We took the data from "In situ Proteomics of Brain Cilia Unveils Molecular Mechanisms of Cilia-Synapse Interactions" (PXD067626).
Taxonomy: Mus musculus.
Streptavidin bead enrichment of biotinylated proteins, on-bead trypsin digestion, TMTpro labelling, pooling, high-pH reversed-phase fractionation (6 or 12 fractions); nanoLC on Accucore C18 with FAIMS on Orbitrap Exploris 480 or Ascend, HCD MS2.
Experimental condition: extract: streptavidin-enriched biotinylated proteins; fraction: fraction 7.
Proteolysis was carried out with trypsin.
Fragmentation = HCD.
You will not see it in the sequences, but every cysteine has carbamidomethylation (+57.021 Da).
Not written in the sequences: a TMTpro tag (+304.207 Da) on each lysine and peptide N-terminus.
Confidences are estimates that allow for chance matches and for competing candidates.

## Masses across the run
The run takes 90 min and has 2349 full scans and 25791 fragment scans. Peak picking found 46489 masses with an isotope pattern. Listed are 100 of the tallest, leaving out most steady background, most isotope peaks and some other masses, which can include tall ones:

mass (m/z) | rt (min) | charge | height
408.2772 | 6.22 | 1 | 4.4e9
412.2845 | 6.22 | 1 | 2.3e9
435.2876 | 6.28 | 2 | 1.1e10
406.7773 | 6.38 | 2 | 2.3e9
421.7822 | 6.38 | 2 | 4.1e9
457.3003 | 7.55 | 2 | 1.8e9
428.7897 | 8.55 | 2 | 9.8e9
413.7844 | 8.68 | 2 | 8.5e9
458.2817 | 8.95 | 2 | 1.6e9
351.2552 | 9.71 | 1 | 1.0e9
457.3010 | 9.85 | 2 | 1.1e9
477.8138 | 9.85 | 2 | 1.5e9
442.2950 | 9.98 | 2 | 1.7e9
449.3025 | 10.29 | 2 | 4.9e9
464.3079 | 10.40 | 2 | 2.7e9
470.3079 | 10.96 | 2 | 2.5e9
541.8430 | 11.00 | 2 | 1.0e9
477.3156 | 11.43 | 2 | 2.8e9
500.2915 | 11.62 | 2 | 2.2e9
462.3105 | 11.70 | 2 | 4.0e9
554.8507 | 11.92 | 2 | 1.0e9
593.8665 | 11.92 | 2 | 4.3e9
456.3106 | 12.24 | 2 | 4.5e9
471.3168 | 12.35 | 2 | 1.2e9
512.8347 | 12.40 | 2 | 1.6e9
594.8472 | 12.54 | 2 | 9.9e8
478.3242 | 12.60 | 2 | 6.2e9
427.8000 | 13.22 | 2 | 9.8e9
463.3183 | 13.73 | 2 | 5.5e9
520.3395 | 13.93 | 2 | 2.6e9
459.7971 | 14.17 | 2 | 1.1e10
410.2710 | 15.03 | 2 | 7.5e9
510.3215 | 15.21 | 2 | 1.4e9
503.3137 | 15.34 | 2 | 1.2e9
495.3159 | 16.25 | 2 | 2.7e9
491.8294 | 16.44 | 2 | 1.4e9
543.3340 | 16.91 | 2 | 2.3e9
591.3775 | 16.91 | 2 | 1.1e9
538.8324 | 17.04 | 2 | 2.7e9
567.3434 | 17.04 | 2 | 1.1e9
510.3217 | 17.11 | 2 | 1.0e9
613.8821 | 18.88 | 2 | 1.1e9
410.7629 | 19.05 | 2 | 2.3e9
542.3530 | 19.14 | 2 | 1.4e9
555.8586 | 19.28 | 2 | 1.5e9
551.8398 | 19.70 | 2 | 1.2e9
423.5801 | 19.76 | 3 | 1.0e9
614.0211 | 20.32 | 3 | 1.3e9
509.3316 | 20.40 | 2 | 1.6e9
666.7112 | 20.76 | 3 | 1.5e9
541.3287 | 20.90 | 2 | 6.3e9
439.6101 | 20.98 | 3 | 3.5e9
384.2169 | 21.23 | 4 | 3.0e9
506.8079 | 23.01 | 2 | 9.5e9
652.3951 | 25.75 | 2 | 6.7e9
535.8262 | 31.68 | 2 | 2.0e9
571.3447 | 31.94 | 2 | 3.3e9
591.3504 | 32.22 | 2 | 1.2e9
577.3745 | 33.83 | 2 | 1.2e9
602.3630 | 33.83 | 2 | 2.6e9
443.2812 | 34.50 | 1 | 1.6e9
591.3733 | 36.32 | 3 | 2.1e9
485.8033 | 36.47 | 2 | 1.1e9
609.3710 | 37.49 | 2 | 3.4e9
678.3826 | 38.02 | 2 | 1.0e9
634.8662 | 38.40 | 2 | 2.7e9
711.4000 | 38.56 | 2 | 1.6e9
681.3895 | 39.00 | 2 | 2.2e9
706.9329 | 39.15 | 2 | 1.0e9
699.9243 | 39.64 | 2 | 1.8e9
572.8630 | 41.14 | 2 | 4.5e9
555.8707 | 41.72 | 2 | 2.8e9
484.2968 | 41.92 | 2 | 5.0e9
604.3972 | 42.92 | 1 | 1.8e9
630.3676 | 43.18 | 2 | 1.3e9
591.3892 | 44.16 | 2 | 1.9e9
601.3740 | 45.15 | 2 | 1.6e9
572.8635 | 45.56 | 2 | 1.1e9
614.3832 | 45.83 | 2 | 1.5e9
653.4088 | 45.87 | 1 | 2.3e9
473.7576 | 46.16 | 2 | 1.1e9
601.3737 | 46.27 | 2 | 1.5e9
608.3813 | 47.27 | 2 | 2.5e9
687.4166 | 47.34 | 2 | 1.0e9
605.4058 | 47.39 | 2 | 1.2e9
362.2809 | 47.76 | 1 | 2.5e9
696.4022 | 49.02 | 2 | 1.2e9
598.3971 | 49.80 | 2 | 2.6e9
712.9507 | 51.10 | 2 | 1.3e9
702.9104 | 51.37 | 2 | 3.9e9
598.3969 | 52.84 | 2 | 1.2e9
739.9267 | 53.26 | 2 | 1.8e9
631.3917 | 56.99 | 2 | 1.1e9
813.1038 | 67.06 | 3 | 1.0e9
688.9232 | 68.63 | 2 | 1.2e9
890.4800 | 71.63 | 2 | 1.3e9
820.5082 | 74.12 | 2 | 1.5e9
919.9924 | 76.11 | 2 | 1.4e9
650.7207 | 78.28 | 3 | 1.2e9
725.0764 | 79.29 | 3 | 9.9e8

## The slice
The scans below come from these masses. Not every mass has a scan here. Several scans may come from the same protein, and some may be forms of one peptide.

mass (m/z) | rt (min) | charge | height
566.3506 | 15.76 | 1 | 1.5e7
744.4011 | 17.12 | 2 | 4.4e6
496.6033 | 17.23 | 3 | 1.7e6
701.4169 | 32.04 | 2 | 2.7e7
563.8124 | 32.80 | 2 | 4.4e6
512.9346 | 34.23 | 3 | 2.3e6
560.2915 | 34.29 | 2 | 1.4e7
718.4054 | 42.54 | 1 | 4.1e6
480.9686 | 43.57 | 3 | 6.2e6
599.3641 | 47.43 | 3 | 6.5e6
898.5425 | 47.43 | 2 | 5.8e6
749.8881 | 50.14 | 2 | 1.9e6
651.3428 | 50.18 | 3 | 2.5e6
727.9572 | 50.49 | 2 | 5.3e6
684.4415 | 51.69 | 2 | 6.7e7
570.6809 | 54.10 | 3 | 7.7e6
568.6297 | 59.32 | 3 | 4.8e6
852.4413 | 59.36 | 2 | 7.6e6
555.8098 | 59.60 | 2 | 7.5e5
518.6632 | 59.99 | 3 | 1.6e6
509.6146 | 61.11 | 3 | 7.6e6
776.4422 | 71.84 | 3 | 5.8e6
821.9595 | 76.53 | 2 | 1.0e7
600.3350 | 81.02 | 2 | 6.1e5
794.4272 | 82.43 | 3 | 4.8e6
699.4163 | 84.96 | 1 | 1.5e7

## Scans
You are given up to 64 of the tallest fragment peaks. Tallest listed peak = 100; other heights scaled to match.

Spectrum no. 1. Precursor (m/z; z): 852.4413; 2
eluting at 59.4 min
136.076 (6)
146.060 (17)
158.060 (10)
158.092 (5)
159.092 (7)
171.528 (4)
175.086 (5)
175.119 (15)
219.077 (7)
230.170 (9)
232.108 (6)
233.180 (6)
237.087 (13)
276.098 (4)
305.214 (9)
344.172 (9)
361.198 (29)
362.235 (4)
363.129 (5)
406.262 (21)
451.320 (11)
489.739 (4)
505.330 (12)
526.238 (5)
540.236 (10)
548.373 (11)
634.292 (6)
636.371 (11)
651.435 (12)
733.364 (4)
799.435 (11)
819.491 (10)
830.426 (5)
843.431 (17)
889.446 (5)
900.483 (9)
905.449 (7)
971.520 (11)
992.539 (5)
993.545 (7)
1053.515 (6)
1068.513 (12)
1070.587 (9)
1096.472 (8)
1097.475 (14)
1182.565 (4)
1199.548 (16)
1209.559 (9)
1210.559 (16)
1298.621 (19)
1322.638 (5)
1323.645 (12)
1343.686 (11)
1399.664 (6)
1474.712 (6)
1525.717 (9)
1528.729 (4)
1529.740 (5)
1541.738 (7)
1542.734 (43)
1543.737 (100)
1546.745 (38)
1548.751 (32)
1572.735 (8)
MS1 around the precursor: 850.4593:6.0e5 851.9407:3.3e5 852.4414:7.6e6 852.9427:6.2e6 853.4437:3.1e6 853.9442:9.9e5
Interpreted peaks: 175.12 = y1 | 361.20 = y2 | 634.29 = y5 | 733.36 = y6 | 905.45 = y8 | 1068.51 = y9 | 1199.55 = y10 | 1298.62 = y11 | 406.26 = b1 | 505.33 = b2 | 636.37 = b3 | 799.44 = b4 | 900.48 = b5 | 971.52 = b6 | 1070.59 = b7 | 1343.69 = b10 | 158.09 = y1-NH3 | 344.17 = y2-NH3 | 843.43 = precursor-H2O++ | 136.08 = Imm-Y | 159.09 = Imm-W | 305.21 = intact tag
Peptide matches:
  TVMYTAVGSEWR (99%)

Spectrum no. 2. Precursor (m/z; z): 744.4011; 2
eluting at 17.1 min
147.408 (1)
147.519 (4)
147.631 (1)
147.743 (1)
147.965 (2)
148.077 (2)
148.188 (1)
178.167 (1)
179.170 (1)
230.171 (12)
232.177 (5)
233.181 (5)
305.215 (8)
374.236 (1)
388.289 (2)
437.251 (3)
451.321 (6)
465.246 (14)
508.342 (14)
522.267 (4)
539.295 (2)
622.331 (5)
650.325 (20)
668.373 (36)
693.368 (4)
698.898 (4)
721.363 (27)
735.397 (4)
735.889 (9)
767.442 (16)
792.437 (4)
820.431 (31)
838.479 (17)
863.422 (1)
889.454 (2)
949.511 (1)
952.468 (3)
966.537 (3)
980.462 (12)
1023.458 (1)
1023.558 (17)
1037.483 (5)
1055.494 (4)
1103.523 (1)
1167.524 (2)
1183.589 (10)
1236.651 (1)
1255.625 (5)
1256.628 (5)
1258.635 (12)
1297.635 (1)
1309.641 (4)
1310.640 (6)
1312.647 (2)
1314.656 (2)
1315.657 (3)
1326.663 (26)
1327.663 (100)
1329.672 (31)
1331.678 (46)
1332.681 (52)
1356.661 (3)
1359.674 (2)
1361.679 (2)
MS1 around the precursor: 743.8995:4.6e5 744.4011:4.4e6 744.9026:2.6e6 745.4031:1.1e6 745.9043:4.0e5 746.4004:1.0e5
Interpreted peaks: 451.32 = y1 | 508.34 = y2 | 668.37 = y3 | 767.44 = y4 | 838.48 = y5 | 966.54 = y6 | 1023.56 = y7 | 465.25 = b1 | 522.27 = b2 | 650.33 = b3 | 721.36 = b4 | 820.43 = b5 | 980.46 = b6 | 1037.48 = b7 | 949.51 = y6-NH3 | 437.25 = a1 | 622.33 = a3 | 693.37 = a4 | 792.44 = a5 | 952.47 = a6 | 735.40 = precursor-H2O++ | 735.89 = precursor-NH3++ | 305.22 = intact tag
Peptide matches:
  CGQAVCGK (99%)

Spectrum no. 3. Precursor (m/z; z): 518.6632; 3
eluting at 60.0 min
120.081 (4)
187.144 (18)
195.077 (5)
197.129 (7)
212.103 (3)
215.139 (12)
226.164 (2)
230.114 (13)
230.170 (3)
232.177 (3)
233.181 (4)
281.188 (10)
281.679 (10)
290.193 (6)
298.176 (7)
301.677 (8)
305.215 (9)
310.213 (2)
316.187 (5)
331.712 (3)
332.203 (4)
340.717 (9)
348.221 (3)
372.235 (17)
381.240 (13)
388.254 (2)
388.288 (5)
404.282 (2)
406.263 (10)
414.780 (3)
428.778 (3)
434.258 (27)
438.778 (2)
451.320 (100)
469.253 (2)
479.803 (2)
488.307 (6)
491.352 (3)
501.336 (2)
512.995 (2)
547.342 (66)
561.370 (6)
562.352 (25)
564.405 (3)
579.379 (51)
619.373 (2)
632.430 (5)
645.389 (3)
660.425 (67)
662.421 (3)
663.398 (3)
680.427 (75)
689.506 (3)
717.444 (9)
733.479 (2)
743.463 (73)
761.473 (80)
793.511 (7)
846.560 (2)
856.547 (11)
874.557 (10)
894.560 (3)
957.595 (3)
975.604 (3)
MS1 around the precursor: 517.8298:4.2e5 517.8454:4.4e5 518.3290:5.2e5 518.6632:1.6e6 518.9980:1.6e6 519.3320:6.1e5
Interpreted peaks: 451.32 = y1 | 226.16 = y1++ | 579.38 = y2 | 290.19 = y2++ | 680.43 = y3 | 340.72 = y3++ | 793.51 = y4 | 894.56 = y5 | 434.26 = b1 | 547.34 = b2 | 660.43 = b3 | 761.47 = b4 | 874.56 = b5 | 975.60 = b6 | 561.37 = y2-H2O | 562.35 = y2-NH3 | 281.68 = y2-NH3++ | 662.42 = y3-H2O | 663.40 = y3-NH3 | 331.71 = y3-H2O++ | 332.20 = y3-NH3++ | 388.25 = y4-H2O++ | 438.78 = y5-H2O++ | 743.46 = b4-H2O | 856.55 = b5-H2O | 957.60 = b6-H2O | 406.26 = a1 | 632.43 = a3 | 733.48 = a4 | 846.56 = a5 | 187.14 = int. IT-CO | 197.13 = int. IT-H2O | 212.10 = int. TQ-H2O | 215.14 = int. IT | 230.11 = int. TQ | 298.18 = int. TIT-H2O | 316.19 = int. TIT | 305.22 = intact tag
Peptide matches:
  ELITITQK (99%)

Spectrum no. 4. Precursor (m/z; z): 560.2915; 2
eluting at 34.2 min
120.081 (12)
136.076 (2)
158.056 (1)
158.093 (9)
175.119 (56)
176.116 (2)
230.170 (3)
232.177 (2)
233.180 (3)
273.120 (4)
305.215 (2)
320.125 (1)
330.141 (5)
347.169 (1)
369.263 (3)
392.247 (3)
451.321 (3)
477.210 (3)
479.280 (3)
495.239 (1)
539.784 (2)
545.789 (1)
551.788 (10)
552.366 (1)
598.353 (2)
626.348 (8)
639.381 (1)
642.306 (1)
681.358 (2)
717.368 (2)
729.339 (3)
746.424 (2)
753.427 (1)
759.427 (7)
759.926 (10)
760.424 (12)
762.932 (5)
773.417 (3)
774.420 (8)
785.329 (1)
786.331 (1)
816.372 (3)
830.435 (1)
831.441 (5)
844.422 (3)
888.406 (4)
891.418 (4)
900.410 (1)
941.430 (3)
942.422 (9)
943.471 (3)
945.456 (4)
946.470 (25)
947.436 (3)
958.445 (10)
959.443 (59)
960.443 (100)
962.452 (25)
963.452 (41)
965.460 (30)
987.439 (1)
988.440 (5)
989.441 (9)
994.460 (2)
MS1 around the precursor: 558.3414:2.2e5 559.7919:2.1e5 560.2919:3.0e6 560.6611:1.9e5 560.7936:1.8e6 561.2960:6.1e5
Interpreted peaks: 175.12 = y1 | 347.17 = y3 | 392.25 = b1 | 479.28 = b2 | 626.35 = b3 | 773.42 = b4 | 830.44 = b5 | 158.09 = y1-NH3 | 273.12 = y2-NH3 | 330.14 = y3-NH3 | 477.21 = y4-NH3 | 598.35 = a3 | 320.13 = int. FGD | 120.08 = Imm-F | 305.22 = intact tag
Peptide matches:
  SSFFGDR (99%)

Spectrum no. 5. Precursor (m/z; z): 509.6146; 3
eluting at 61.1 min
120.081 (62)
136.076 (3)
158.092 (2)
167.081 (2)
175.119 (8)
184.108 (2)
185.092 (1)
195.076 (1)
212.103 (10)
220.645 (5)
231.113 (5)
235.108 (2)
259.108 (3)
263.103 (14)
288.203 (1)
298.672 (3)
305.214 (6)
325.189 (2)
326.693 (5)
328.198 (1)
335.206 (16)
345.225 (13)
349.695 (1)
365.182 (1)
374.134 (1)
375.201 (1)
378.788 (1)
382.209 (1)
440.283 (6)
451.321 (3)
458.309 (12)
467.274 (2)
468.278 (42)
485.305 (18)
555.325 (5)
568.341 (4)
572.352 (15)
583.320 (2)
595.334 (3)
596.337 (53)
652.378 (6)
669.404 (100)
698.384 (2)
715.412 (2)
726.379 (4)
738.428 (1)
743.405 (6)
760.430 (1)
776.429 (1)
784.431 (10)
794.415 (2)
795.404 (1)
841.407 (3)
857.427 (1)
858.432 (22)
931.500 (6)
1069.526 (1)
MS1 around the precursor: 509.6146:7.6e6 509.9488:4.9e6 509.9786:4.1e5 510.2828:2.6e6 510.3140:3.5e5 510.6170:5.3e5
Interpreted peaks: 175.12 = y1 | 288.20 = y2 | 345.23 = y3 | 458.31 = y4 | 572.35 = y5 | 669.40 = y6 | 335.21 = y6++ | 784.43 = y7 | 931.50 = y8 | 468.28 = b1 | 596.34 = b2 | 743.41 = b3 | 858.43 = b4 | 1069.53 = b6 | 158.09 = y1-NH3 | 328.20 = y3-NH3 | 555.33 = y5-NH3 | 652.38 = y6-NH3 | 326.69 = y6-NH3++ | 726.38 = b3-NH3 | 841.41 = b4-NH3 | 440.28 = a1 | 568.34 = a2 | 715.41 = a3 | 184.11 = int. PN-CO | 212.10 = int. PN | 235.11 = int. FD-CO | 263.10 = int. FD | 325.19 = int. PNL | 382.21 = int. PNLG | 120.08 = Imm-F | 136.08 = Imm-Y | 305.21 = intact tag
Peptide matches:
  YQFDPNLGIR (99%)

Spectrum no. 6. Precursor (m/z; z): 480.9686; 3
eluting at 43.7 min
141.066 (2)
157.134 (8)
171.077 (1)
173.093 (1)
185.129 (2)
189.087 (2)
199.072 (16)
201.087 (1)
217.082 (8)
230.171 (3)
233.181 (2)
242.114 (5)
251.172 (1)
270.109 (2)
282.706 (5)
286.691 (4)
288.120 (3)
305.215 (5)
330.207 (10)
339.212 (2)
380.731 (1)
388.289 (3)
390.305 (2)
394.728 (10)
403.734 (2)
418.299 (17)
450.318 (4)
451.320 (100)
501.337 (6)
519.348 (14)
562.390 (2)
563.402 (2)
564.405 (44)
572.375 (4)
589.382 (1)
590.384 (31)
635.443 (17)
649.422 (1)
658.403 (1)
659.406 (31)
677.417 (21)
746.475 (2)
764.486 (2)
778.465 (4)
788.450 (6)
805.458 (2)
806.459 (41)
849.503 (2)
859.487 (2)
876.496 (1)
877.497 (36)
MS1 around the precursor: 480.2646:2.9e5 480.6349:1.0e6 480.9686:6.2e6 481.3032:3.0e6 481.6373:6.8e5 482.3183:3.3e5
Interpreted peaks: 451.32 = y1 | 564.41 = y2 | 282.71 = y2++ | 635.44 = y3 | 764.49 = y4 | 418.30 = b1 | 519.35 = b2 | 590.38 = b3 | 677.42 = b4 | 806.46 = b5 | 877.50 = b6 | 746.48 = y4-H2O | 501.34 = b2-H2O | 572.38 = b3-H2O | 659.41 = b4-H2O | 788.45 = b5-H2O | 859.49 = b6-H2O | 390.31 = a1 | 562.39 = a3 | 649.42 = a4 | 778.47 = a5 | 849.50 = a6 | 157.13 = int. AL-CO | 173.09 = int. TA | 185.13 = int. AL | 189.09 = int. SE-CO | 199.07 = int. SE-H2O | 201.09 = int. EA | 217.08 = int. SE | 270.11 = int. ASE-H2O | 288.12 = int. ASE | 305.22 = intact tag
Peptide matches:
  ITASEALK (99%)

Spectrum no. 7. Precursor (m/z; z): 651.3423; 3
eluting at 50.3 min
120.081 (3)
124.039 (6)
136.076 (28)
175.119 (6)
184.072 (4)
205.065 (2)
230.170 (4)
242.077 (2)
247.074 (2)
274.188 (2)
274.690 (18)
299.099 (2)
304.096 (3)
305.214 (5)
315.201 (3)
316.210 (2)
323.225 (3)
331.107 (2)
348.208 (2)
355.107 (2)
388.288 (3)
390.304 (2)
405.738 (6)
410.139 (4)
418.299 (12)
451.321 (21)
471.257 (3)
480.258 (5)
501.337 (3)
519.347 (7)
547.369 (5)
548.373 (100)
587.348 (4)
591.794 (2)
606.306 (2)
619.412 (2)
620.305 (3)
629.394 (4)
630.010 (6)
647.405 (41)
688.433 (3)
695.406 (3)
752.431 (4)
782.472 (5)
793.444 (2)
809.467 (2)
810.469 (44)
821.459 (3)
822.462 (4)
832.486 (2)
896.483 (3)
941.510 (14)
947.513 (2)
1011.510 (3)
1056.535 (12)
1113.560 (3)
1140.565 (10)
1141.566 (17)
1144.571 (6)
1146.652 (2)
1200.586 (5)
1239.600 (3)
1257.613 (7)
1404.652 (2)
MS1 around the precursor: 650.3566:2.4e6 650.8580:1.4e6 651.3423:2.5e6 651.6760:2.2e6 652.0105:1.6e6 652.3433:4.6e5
Interpreted peaks: 451.32 = y1 | 548.37 = y2 | 274.69 = y2++ | 695.41 = y3 | 348.21 = y3++ | 752.43 = y4 | 896.48 = y6 | 1011.51 = y7 | 418.30 = b1 | 519.35 = b2 | 647.41 = b3 | 810.47 = b4 | 941.51 = b5 | 1056.54 = b6 | 1113.56 = b7 | 1200.59 = b8 | 1257.61 = b9 | 1404.65 = b10 | 316.21 = y3-CH4SO++ | 688.43 = y4-CH4SO | 821.46 = y5-H2O | 832.49 = y6-CH4SO | 947.51 = y7-CH4SO | 501.34 = b2-H2O | 629.39 = b3-H2O | 793.44 = b4-NH3 | 1239.60 = b9-H2O | 390.30 = a1 | 619.41 = a3 | 782.47 = a4 | 630.01 = precursor-CH4SO+++ | 205.07 = int. GM[Oxidation] | 247.07 = int. MD | 304.10 = int. MDG | 410.14 = int. YMD | 136.08 = Imm-Y | 305.21 = intact tag
Peptide matches:
  LTQYMDGSGM[Oxidation]PK (99%)

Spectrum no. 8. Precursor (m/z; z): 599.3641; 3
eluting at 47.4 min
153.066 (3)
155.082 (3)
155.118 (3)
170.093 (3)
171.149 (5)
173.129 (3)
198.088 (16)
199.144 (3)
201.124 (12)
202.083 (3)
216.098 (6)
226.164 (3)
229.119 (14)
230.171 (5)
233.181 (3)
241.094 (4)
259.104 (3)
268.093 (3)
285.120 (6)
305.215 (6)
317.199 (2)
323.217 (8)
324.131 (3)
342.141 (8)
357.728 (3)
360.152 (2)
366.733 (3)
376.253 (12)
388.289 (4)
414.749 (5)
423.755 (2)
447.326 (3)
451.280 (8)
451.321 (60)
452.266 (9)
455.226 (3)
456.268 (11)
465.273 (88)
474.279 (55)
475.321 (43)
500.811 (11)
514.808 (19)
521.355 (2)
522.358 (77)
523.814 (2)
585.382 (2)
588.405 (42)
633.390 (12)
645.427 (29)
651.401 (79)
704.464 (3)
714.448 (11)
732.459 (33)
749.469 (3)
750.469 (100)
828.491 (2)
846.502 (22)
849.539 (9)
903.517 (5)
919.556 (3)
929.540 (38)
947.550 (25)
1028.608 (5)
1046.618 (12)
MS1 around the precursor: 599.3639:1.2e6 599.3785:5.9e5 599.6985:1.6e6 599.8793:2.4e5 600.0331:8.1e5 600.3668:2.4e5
Interpreted peaks: 451.32 = y1 | 226.16 = y1++ | 522.36 = y2 | 651.40 = y3 | 750.47 = y4 | 849.54 = y5 | 376.25 = b1 | 475.32 = b2 | 588.41 = b3 | 645.43 = b4 | 732.46 = b5 | 846.50 = b6 | 947.55 = b7 | 1046.62 = b8 | 633.39 = y3-H2O | 317.20 = y3-H2O++ | 366.73 = y4-H2O++ | 523.81 = y7-H2O++ | 714.45 = b5-H2O | 828.49 = b6-H2O | 929.54 = b7-H2O | 1028.61 = b8-H2O | 447.33 = a2 | 704.46 = a5 | 919.56 = a7 | 171.15 = int. VV-CO | 173.13 = int. TV-CO | 198.09 = int. NT-H2O | 199.14 = int. VV | 201.12 = int. TV | 202.08 = int. SN | 216.10 = int. NT | 229.12 = int. VE | 241.09 = int. GSN-H2O | 259.10 = int. GSN | 360.15 = int. GSNT | 305.22 = intact tag
Peptide matches:
  AVIGSNTVVEAK (99%)

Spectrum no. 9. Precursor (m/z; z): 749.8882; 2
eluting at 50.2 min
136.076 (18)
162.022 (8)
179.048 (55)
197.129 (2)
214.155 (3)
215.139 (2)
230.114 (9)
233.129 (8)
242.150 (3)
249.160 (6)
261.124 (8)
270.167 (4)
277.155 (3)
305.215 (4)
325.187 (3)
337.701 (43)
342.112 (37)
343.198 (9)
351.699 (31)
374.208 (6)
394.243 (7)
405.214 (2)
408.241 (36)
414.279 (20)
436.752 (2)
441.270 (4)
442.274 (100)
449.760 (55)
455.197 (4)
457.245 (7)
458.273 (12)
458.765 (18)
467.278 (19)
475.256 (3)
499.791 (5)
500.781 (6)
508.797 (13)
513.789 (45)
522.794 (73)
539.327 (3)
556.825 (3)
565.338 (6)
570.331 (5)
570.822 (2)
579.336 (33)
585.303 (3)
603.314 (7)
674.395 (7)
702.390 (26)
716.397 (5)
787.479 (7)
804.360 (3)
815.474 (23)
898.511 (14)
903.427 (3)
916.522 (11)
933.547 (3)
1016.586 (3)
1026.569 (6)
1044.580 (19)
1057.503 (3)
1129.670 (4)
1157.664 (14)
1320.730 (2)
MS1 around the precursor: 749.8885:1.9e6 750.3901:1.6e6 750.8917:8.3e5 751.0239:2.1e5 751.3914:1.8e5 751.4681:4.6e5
Interpreted peaks: 179.05 = y1 | 342.11 = y2 | 455.20 = y3 | 1057.50 = y8 | 442.27 = b1 | 539.33 = b2 | 702.39 = b3 | 815.47 = b4 | 408.24 = b4++ | 916.52 = b5 | 458.77 = b5++ | 1044.58 = b6 | 522.79 = b6++ | 1157.66 = b7 | 579.34 = b7++ | 1320.73 = b8 | 898.51 = b5-H2O | 449.76 = b5-H2O++ | 1026.57 = b6-H2O | 513.79 = b6-H2O++ | 570.33 = b7-H2O++ | 570.82 = b7-NH3++ | 414.28 = a1 | 674.40 = a3 | 787.48 = a4 | 1016.59 = a6 | 1129.67 = a7 | 197.13 = int. LT-H2O | 214.16 = int. QL-CO | 215.14 = int. LT | 230.11 = int. TQ | 233.13 = int. PY-CO | 242.15 = int. QL | 249.16 = int. YL-CO | 261.12 = int. PY | 277.16 = int. YL | 325.19 = int. LTQ-H2O | 343.20 = int. LTQ | 374.21 = int. PYL | 405.21 = int. QLY | 475.26 = int. PYLT | 603.31 = int. PYLTQ | 716.40 = int. PYLTQL | 136.08 = Imm-Y | 305.22 = intact tag
Peptide matches:
  HPYLTQLYC (99%)

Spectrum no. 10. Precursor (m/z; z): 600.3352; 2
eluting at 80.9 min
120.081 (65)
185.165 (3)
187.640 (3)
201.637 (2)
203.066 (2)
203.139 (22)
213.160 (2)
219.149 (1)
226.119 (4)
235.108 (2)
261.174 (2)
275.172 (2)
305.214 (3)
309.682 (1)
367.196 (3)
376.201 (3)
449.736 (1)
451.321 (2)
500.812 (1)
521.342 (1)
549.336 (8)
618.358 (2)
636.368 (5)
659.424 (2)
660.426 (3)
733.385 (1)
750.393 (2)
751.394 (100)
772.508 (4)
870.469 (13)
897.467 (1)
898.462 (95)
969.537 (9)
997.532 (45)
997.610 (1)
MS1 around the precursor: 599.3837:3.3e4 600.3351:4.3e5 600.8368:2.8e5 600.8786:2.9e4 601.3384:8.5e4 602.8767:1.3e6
Interpreted peaks: 203.14 = y2 | 549.34 = b2 | 636.37 = b3 | 751.39 = b4 | 898.46 = b5 | 997.53 = b6 | 618.36 = b3-H2O | 733.39 = b4-H2O | 521.34 = a2 | 870.47 = a5 | 969.54 = a6 | 185.17 = int. VL-CO | 203.07 = int. SD | 213.16 = int. VL | 235.11 = int. FS | 120.08 = Imm-F | 305.21 = intact tag
Peptide matches:
  PFSDFVLA (99%)

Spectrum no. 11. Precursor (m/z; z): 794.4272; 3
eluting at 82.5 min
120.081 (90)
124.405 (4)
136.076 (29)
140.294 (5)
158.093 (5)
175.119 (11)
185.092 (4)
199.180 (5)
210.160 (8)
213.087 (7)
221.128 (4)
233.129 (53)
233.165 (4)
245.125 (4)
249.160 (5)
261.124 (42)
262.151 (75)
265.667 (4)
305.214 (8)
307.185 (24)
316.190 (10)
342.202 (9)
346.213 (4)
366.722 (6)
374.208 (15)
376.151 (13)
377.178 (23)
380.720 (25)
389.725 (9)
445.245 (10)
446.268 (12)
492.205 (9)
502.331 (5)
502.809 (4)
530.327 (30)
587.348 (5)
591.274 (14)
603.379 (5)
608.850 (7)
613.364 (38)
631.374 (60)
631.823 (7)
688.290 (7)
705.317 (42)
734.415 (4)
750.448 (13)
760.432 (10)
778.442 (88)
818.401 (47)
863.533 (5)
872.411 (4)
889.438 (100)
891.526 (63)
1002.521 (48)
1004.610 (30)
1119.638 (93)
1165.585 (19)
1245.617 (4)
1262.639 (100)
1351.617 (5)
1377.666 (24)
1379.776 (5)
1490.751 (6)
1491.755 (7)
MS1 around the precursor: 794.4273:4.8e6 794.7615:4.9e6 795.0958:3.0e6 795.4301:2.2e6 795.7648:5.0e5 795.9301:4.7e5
Interpreted peaks: 175.12 = y1 | 262.15 = y2 | 377.18 = y3 | 492.21 = y4 | 591.27 = y5 | 705.32 = y6 | 818.40 = y7 | 889.44 = y8 | 1002.52 = y9 | 1165.59 = y10 | 1262.64 = y11 | 631.82 = y11++ | 1377.67 = y12 | 1490.75 = y13 | 530.33 = b2 | 631.37 = b3 | 778.44 = b4 | 891.53 = b5 | 1004.61 = b6 | 1119.64 = b7 | 158.09 = y1-NH3 | 245.13 = y2-NH3 | 688.29 = y6-NH3 | 872.41 = y8-NH3 | 1245.62 = y11-NH3 | 613.36 = b3-H2O | 760.43 = b4-H2O | 502.33 = a2 | 603.38 = a3 | 750.45 = a4 | 863.53 = a5 | 185.09 = int. DP-CO | 213.09 = int. DP | 233.13 = int. PY-CO | 261.12 = int. PY | 342.20 = int. LLD | 374.21 = int. PYI | 376.15 = int. DPY | 445.25 = int. PYIA | 120.08 = Imm-F | 136.08 = Imm-Y | 305.21 = intact tag | 1491.76 = y13 isotope
Peptide matches:
  PQTFLLDPYIALNVDDSR (99%)

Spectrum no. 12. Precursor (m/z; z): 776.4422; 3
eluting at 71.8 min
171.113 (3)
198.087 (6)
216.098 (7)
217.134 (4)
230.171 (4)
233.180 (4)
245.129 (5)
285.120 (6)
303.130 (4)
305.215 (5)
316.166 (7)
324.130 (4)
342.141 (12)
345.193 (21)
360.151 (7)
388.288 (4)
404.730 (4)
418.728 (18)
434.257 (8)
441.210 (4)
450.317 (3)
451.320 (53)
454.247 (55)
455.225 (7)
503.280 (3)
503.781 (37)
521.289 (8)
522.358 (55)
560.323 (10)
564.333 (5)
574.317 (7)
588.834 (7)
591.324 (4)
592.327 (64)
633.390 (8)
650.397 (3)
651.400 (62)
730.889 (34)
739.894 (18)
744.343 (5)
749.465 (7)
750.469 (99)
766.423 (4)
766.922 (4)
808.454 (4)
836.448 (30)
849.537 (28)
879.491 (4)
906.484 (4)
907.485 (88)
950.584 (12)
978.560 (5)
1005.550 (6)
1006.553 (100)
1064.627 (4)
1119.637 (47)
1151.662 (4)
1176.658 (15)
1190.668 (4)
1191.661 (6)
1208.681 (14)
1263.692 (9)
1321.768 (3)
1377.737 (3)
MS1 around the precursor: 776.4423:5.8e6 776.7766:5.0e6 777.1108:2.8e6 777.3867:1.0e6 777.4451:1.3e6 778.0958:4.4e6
Compared with scan 8, the neutral mass is about 531.23 Da heavier. The peaks in common include that scan's y1, y2, y3, y4 and y5. Moved by the same mass: that scan's b1 to 907.49 (b6 here), b2 to 1006.55 (b7 here), b3 to 1119.64 (b8 here), b4 to 1176.66 (b9 here), b5 to 1263.69 (b10 here).
Interpreted peaks: 451.32 = y1 | 522.36 = y2 | 651.40 = y3 | 750.47 = y4 | 849.54 = y5 | 950.58 = y6 | 1064.63 = y7 | 1151.66 = y8 | 1208.68 = y9 | 1321.77 = y10 | 434.26 = b1 | 521.29 = b2 | 592.33 = b3 | 836.45 = b5 | 907.49 = b6 | 1006.55 = b7 | 1119.64 = b8 | 1176.66 = b9 | 1263.69 = b10 | 1377.74 = b11 | 633.39 = y3-H2O | 1190.67 = y9-H2O | 1191.66 = y9-NH3 | 503.28 = b2-H2O | 574.32 = b3-H2O | 564.33 = a3 | 808.45 = a5 | 879.49 = a6 | 978.56 = a7 | 171.11 = int. AV | 198.09 = int. NT-H2O | 216.10 = int. NT | 217.13 = int. PF-CO | 245.13 = int. PF | 285.12 = int. SNT-H2O | 303.13 = int. SNT | 316.17 = int. APF | 360.15 = int. GSNT | 305.22 = intact tag
Peptide matches:
  ESAPFAVIGSNTVVEAK (99%)

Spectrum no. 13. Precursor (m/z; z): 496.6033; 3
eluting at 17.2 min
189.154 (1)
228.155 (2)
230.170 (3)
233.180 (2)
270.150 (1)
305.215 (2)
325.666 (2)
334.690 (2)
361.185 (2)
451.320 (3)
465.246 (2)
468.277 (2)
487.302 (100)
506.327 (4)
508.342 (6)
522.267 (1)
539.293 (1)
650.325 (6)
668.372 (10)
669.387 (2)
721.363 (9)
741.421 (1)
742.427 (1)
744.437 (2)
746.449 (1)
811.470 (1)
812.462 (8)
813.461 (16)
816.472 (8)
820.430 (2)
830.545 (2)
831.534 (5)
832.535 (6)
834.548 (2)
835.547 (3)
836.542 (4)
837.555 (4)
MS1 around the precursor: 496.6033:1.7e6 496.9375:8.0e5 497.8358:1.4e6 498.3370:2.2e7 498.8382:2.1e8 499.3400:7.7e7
The same neutral mass as scan 2, in a different charge state and at about the same time. Shared peaks include that scan's b1, b2, b3, b4, b5, y1, y2 and y3.
Interpreted peaks: 451.32 = y1 | 508.34 = y2 | 668.37 = y3 | 334.69 = y3++ | 465.25 = b1 | 522.27 = b2 | 650.33 = b3 | 721.36 = b4 | 820.43 = b5 | 305.22 = intact tag
Peptide matches:
  CGQAVCGK (99%)

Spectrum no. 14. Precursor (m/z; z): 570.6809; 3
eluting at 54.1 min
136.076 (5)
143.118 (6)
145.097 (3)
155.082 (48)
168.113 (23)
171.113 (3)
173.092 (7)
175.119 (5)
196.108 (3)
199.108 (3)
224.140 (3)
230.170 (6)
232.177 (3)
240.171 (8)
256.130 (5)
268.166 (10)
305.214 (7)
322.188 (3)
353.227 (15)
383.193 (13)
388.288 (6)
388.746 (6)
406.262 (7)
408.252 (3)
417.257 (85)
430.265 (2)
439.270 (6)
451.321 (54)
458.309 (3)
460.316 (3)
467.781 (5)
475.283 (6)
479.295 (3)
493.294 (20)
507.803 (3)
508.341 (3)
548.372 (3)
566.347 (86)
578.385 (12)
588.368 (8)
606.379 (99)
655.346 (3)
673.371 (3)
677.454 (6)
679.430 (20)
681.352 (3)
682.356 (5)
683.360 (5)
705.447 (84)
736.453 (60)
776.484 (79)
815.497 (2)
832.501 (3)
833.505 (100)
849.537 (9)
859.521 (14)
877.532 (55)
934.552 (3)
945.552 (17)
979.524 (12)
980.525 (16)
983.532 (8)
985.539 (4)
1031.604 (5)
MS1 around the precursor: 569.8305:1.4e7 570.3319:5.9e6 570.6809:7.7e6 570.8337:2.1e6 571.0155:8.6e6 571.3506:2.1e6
Interpreted peaks: 451.32 = y1 | 566.35 = y2 | 679.43 = y3 | 736.45 = y4 | 833.51 = y5 | 417.26 = y5++ | 934.55 = y6 | 467.78 = y6++ | 406.26 = b1 | 493.29 = b2 | 606.38 = b3 | 705.45 = b4 | 776.48 = b5 | 877.53 = b6 | 1031.60 = b8 | 815.50 = y5-H2O | 408.25 = y5-H2O++ | 475.28 = b2-H2O | 588.37 = b3-H2O | 859.52 = b6-H2O | 578.39 = a3 | 677.45 = a4 | 849.54 = a6 | 143.12 = int. VA-CO | 145.10 = int. AT-CO | 155.08 = int. PG | 171.11 = int. VA | 173.09 = int. AT | 199.11 = int. TP | 256.13 = int. TPG | 268.17 = int. PGI | 383.19 = int. PGID | 305.21 = intact tag
Peptide matches:
  TSLVATPGIDK (99%)

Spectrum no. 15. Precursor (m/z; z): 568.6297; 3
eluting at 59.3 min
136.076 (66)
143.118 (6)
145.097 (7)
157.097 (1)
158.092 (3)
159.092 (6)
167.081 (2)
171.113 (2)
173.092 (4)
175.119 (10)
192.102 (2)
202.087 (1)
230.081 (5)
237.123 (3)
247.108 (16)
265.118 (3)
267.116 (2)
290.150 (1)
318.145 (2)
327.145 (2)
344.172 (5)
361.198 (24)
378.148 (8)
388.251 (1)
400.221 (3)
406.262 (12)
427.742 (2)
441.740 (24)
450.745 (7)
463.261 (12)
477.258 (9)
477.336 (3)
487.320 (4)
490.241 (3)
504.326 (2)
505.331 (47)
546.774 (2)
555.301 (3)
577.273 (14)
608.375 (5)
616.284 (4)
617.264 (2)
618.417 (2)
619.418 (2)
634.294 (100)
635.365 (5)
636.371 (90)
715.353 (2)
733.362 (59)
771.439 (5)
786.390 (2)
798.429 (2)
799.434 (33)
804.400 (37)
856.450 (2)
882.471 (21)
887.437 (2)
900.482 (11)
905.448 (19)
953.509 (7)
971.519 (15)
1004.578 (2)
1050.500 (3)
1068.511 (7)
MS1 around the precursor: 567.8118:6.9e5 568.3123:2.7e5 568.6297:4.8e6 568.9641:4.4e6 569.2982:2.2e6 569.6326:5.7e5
The same neutral mass as scan 1, in a different charge state and at about the same time. Recurring here: that scan's b5, b6, y1, y2, y5, y6, y8 and y9.
Interpreted peaks: 175.12 = y1 | 361.20 = y2 | 490.24 = y3 | 577.27 = y4 | 634.29 = y5 | 733.36 = y6 | 804.40 = y7 | 905.45 = y8 | 1068.51 = y9 | 406.26 = b1 | 505.33 = b2 | 636.37 = b3 | 799.43 = b4 | 900.48 = b5 | 971.52 = b6 | 158.09 = y1-NH3 | 344.17 = y2-NH3 | 616.28 = y5-H2O | 617.26 = y5-NH3 | 715.35 = y6-H2O | 786.39 = y7-H2O | 887.44 = y8-H2O | 1050.50 = y9-H2O | 487.32 = b2-H2O | 882.47 = b5-H2O | 953.51 = b6-H2O | 477.34 = a2 | 608.38 = a3 | 771.44 = a4 | 143.12 = int. AV-CO | 145.10 = int. TA-CO | 157.10 = int. VG | 171.11 = int. AV | 173.09 = int. TA | 237.12 = int. YT-CO | 247.11 = int. YT-H2O | 265.12 = int. YT | 136.08 = Imm-Y | 159.09 = Imm-W
Peptide matches:
  TVMYTAVGSEWR (99%)

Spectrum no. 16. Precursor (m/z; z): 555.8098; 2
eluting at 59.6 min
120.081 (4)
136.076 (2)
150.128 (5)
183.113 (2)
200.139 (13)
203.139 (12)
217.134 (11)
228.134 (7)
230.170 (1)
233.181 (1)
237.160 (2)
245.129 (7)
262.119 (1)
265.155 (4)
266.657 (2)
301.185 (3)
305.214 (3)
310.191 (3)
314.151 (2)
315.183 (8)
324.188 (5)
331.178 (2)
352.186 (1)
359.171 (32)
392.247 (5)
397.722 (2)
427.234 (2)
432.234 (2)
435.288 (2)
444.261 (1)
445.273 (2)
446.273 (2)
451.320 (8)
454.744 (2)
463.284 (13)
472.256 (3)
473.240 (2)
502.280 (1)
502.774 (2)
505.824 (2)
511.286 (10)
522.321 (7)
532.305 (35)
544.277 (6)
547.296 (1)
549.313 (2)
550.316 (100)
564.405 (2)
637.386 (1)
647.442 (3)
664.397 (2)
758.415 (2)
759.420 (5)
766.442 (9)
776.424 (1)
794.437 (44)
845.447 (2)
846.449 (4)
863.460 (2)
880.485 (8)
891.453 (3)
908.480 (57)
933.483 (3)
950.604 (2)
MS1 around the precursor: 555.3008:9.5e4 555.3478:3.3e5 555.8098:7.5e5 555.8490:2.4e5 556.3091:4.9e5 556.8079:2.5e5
Interpreted peaks: 203.14 = y2 | 392.25 = b1 | 463.28 = b2 | 550.32 = b3 | 794.44 = b5 | 908.48 = b6 | 544.28 = y5-NH3 | 445.27 = b2-H2O | 532.31 = b3-H2O | 776.42 = b5-H2O | 891.45 = b6-NH3 | 435.29 = a2 | 522.32 = a3 | 766.44 = a5 | 880.49 = a6 | 547.30 = precursor-NH3++ | 200.14 = int. NL-CO | 217.13 = int. PF-CO | 228.13 = int. NL | 245.13 = int. PF | 262.12 = int. FN | 359.17 = int. PFN | 472.26 = int. PFNL | 120.08 = Imm-F | 305.21 = intact tag
Peptide matches:
  SASPFNLA (98%)

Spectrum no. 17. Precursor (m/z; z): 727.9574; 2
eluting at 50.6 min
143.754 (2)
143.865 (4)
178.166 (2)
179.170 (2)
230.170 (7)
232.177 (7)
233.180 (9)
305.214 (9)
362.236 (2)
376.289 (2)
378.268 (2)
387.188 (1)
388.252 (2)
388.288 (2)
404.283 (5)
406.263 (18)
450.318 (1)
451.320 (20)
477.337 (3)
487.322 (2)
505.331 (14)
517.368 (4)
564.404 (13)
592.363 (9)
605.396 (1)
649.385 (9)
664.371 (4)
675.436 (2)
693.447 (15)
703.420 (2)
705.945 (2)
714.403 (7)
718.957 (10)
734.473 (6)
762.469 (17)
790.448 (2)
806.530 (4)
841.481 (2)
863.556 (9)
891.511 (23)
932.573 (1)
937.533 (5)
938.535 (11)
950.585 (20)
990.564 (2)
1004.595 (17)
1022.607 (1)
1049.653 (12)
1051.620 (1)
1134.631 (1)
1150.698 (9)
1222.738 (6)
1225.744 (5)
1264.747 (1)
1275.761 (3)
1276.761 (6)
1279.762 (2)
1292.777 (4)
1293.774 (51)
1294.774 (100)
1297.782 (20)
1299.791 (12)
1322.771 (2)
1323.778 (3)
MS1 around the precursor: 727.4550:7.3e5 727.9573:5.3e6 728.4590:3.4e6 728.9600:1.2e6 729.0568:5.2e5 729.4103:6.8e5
Interpreted peaks: 451.32 = y1 | 564.40 = y2 | 693.45 = y3 | 806.53 = y4 | 863.56 = y5 | 950.59 = y6 | 1049.65 = y7 | 406.26 = b1 | 505.33 = b2 | 592.36 = b3 | 649.39 = b4 | 762.47 = b5 | 891.51 = b6 | 1004.60 = b7 | 675.44 = y3-H2O | 932.57 = y6-H2O | 487.32 = b2-H2O | 378.27 = a1 | 477.34 = a2 | 734.47 = a5 | 718.96 = precursor-H2O++ | 387.19 = int. SGIE | 305.21 = intact tag
Peptide matches:
  TVSGIELK (99%)

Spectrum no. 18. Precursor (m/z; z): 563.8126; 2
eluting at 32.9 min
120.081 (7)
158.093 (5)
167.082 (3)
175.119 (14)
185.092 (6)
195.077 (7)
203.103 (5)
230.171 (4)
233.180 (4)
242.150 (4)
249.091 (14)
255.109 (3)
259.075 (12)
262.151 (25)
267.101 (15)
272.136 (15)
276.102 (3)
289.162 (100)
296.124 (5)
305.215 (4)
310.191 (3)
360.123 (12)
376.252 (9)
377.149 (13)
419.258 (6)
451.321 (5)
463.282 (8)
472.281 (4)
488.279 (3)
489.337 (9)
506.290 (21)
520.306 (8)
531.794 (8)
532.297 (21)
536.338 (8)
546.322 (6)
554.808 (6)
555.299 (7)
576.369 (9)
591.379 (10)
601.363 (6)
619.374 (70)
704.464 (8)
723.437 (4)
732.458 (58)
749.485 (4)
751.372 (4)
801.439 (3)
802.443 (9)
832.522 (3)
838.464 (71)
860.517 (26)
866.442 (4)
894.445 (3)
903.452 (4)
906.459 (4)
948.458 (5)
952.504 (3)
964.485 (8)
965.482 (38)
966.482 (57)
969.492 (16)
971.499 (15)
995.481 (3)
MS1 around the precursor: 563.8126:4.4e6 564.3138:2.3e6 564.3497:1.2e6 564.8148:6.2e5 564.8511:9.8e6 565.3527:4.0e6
Interpreted peaks: 175.12 = y1 | 289.16 = y2 | 751.37 = y6 | 376.25 = b1 | 489.34 = b2 | 576.37 = b3 | 723.44 = b4 | 838.46 = b5 | 952.50 = b6 | 158.09 = y1-NH3 | 272.14 = y2-NH3 | 554.81 = precursor-H2O++ | 555.30 = precursor-NH3++ | 120.08 = Imm-F | 305.22 = intact tag
Peptide matches:
  ALSFDNR (99%)

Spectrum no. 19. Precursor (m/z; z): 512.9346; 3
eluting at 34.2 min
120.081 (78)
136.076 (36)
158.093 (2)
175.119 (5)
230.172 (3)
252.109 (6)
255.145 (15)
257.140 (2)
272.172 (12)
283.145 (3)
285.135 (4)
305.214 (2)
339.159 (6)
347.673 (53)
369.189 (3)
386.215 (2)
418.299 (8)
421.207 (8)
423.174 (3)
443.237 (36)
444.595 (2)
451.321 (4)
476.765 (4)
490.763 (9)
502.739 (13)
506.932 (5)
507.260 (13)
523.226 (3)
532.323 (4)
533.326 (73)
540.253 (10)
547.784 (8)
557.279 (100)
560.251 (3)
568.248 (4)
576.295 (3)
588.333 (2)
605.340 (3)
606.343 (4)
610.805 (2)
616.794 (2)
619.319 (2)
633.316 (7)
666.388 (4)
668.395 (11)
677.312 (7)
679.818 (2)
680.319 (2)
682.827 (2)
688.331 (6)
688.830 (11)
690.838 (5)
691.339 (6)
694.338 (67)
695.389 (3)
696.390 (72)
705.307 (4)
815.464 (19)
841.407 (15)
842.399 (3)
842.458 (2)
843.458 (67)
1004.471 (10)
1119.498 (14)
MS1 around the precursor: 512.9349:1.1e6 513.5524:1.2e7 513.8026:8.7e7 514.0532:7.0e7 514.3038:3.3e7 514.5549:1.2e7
Interpreted peaks: 175.12 = y1 | 272.17 = y2 | 386.22 = y3 | 443.24 = y4 | 557.28 = y5 | 694.34 = y6 | 347.67 = y6++ | 841.41 = y7 | 421.21 = y7++ | 1004.47 = y8 | 502.74 = y8++ | 1119.50 = y9 | 560.25 = y9++ | 418.30 = b1 | 533.33 = b2 | 696.39 = b3 | 843.46 = b4 | 490.76 = b5++ | 547.78 = b6++ | 576.30 = b7++ | 633.32 = b8++ | 158.09 = y1-NH3 | 255.15 = y2-NH3 | 369.19 = y3-NH3 | 540.25 = y5-NH3 | 677.31 = y6-NH3 | 339.16 = y6-NH3++ | 668.40 = a3 | 815.46 = a4 | 506.93 = precursor-H2O+++ | 507.26 = precursor-NH3+++ | 252.11 = int. HN | 257.14 = int. FH-CO | 285.14 = int. FH | 423.17 = int. HNGN | 120.08 = Imm-F | 136.08 = Imm-Y | 305.21 = intact tag
Peptide matches:
  LDYFHNGNPR (99%)

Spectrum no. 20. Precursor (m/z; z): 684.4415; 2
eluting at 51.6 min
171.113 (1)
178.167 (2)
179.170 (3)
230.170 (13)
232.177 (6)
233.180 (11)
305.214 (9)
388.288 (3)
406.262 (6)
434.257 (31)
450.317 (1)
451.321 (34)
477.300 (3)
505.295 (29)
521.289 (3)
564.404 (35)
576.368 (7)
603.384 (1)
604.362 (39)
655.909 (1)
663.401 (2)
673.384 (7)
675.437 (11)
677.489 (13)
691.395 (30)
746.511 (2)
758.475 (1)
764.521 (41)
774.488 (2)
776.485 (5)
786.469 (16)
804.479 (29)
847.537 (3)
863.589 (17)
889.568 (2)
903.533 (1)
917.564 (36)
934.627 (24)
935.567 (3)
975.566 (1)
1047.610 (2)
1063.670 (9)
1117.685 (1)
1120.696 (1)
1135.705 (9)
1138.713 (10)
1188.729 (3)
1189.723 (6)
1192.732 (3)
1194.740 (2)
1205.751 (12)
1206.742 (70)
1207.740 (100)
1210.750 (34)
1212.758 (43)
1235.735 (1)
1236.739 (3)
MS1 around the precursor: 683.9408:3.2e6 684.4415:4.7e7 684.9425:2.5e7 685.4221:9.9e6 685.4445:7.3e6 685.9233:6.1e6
Interpreted peaks: 451.32 = y1 | 564.40 = y2 | 677.49 = y3 | 764.52 = y4 | 863.59 = y5 | 934.63 = y6 | 434.26 = b1 | 505.30 = b2 | 604.36 = b3 | 691.40 = b4 | 804.48 = b5 | 917.56 = b6 | 746.51 = y4-H2O | 673.38 = b4-H2O | 786.47 = b5-H2O | 406.26 = a1 | 477.30 = a2 | 576.37 = a3 | 663.40 = a4 | 776.49 = a5 | 889.57 = a6 | 675.44 = precursor-H2O++ | 171.11 = int. AV | 305.21 = intact tag
Peptide matches:
  EAVSILK (95%)

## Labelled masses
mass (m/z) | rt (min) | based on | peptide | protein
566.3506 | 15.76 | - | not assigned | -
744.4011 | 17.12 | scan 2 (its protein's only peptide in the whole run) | CGQAVCGK | Wdfy1 (rests on one peptide)
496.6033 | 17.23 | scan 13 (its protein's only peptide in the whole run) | CGQAVCGK | Wdfy1 (rests on one peptide)
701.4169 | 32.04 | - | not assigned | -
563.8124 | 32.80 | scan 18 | ALSFDNR | Prkce
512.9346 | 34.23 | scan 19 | LDYFHNGNPR | Rptor
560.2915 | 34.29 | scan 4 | SSFFGDR | Ddx3x
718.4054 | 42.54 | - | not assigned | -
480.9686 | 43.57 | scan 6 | ITASEALK | Camk2d
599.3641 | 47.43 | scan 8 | AVIGSNTVVEAK | Septin5
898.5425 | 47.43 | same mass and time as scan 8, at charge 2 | AVIGSNTVVEAK | Septin5
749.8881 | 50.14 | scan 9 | HPYLTQLYC | Prkce
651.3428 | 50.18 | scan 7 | LTQYMDGSGM[Oxidation]PK | Camk2d
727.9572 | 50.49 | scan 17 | TVSGIELK | Ecpas
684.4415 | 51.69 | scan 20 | EAVSILK | Prkce (or a close relative)
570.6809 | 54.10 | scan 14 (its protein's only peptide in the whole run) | TSLVATPGIDK | Hid1 (rests on one peptide)
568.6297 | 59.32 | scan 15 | TVMYTAVGSEWR | Bcs1l
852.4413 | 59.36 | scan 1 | TVMYTAVGSEWR | Bcs1l
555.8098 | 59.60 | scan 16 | SASPFNLA | Ecpas
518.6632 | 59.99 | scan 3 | ELITITQK | Ecpas
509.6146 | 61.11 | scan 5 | YQFDPNLGIR | Ecpas
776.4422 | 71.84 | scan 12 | ESAPFAVIGSNTVVEAK | Septin5
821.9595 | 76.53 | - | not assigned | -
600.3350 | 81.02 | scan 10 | PFSDFVLA | Bcs1l
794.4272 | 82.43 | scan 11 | PQTFLLDPYIALNVDDSR | Prkce
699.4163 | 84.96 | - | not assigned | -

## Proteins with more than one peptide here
- Scans 1, 10 and 15: 2 peptides of Mitochondrial chaperone BCS1 (Bcs1l, Q9CZP5). These scans cover residues 2-9 and 166-177 of its 418 residues.
- Scans 3, 5, 16 and 17: 4 peptides of Proteasome adapter and scaffold protein ECM29 (Ecpas, Q6PDI5). These scans cover residues 151-158, 718-725, 1125-1134 and 1522-1529 of its 1840 residues.
- Scans 6 and 7: 2 peptides of Calcium/calmodulin-dependent protein kinase type II subunit delta (Camk2d, Q6PHZ2). These scans cover residues 261-268 and 434-445 of its 499 residues.
- Scans 8 and 12: 2 peptides of Septin-5 (Septin5, Q9Z2Q6). These scans cover residues 240-256 of its 369 residues.
- Scans 9, 11, 18 and 20: 4 peptides of Protein kinase C epsilon type (Prkce, P16054). These scans cover residues 33-50, 366-372, 466-474 and 633-639 of its 737 residues. 1 of the peptides could also come from a close relative.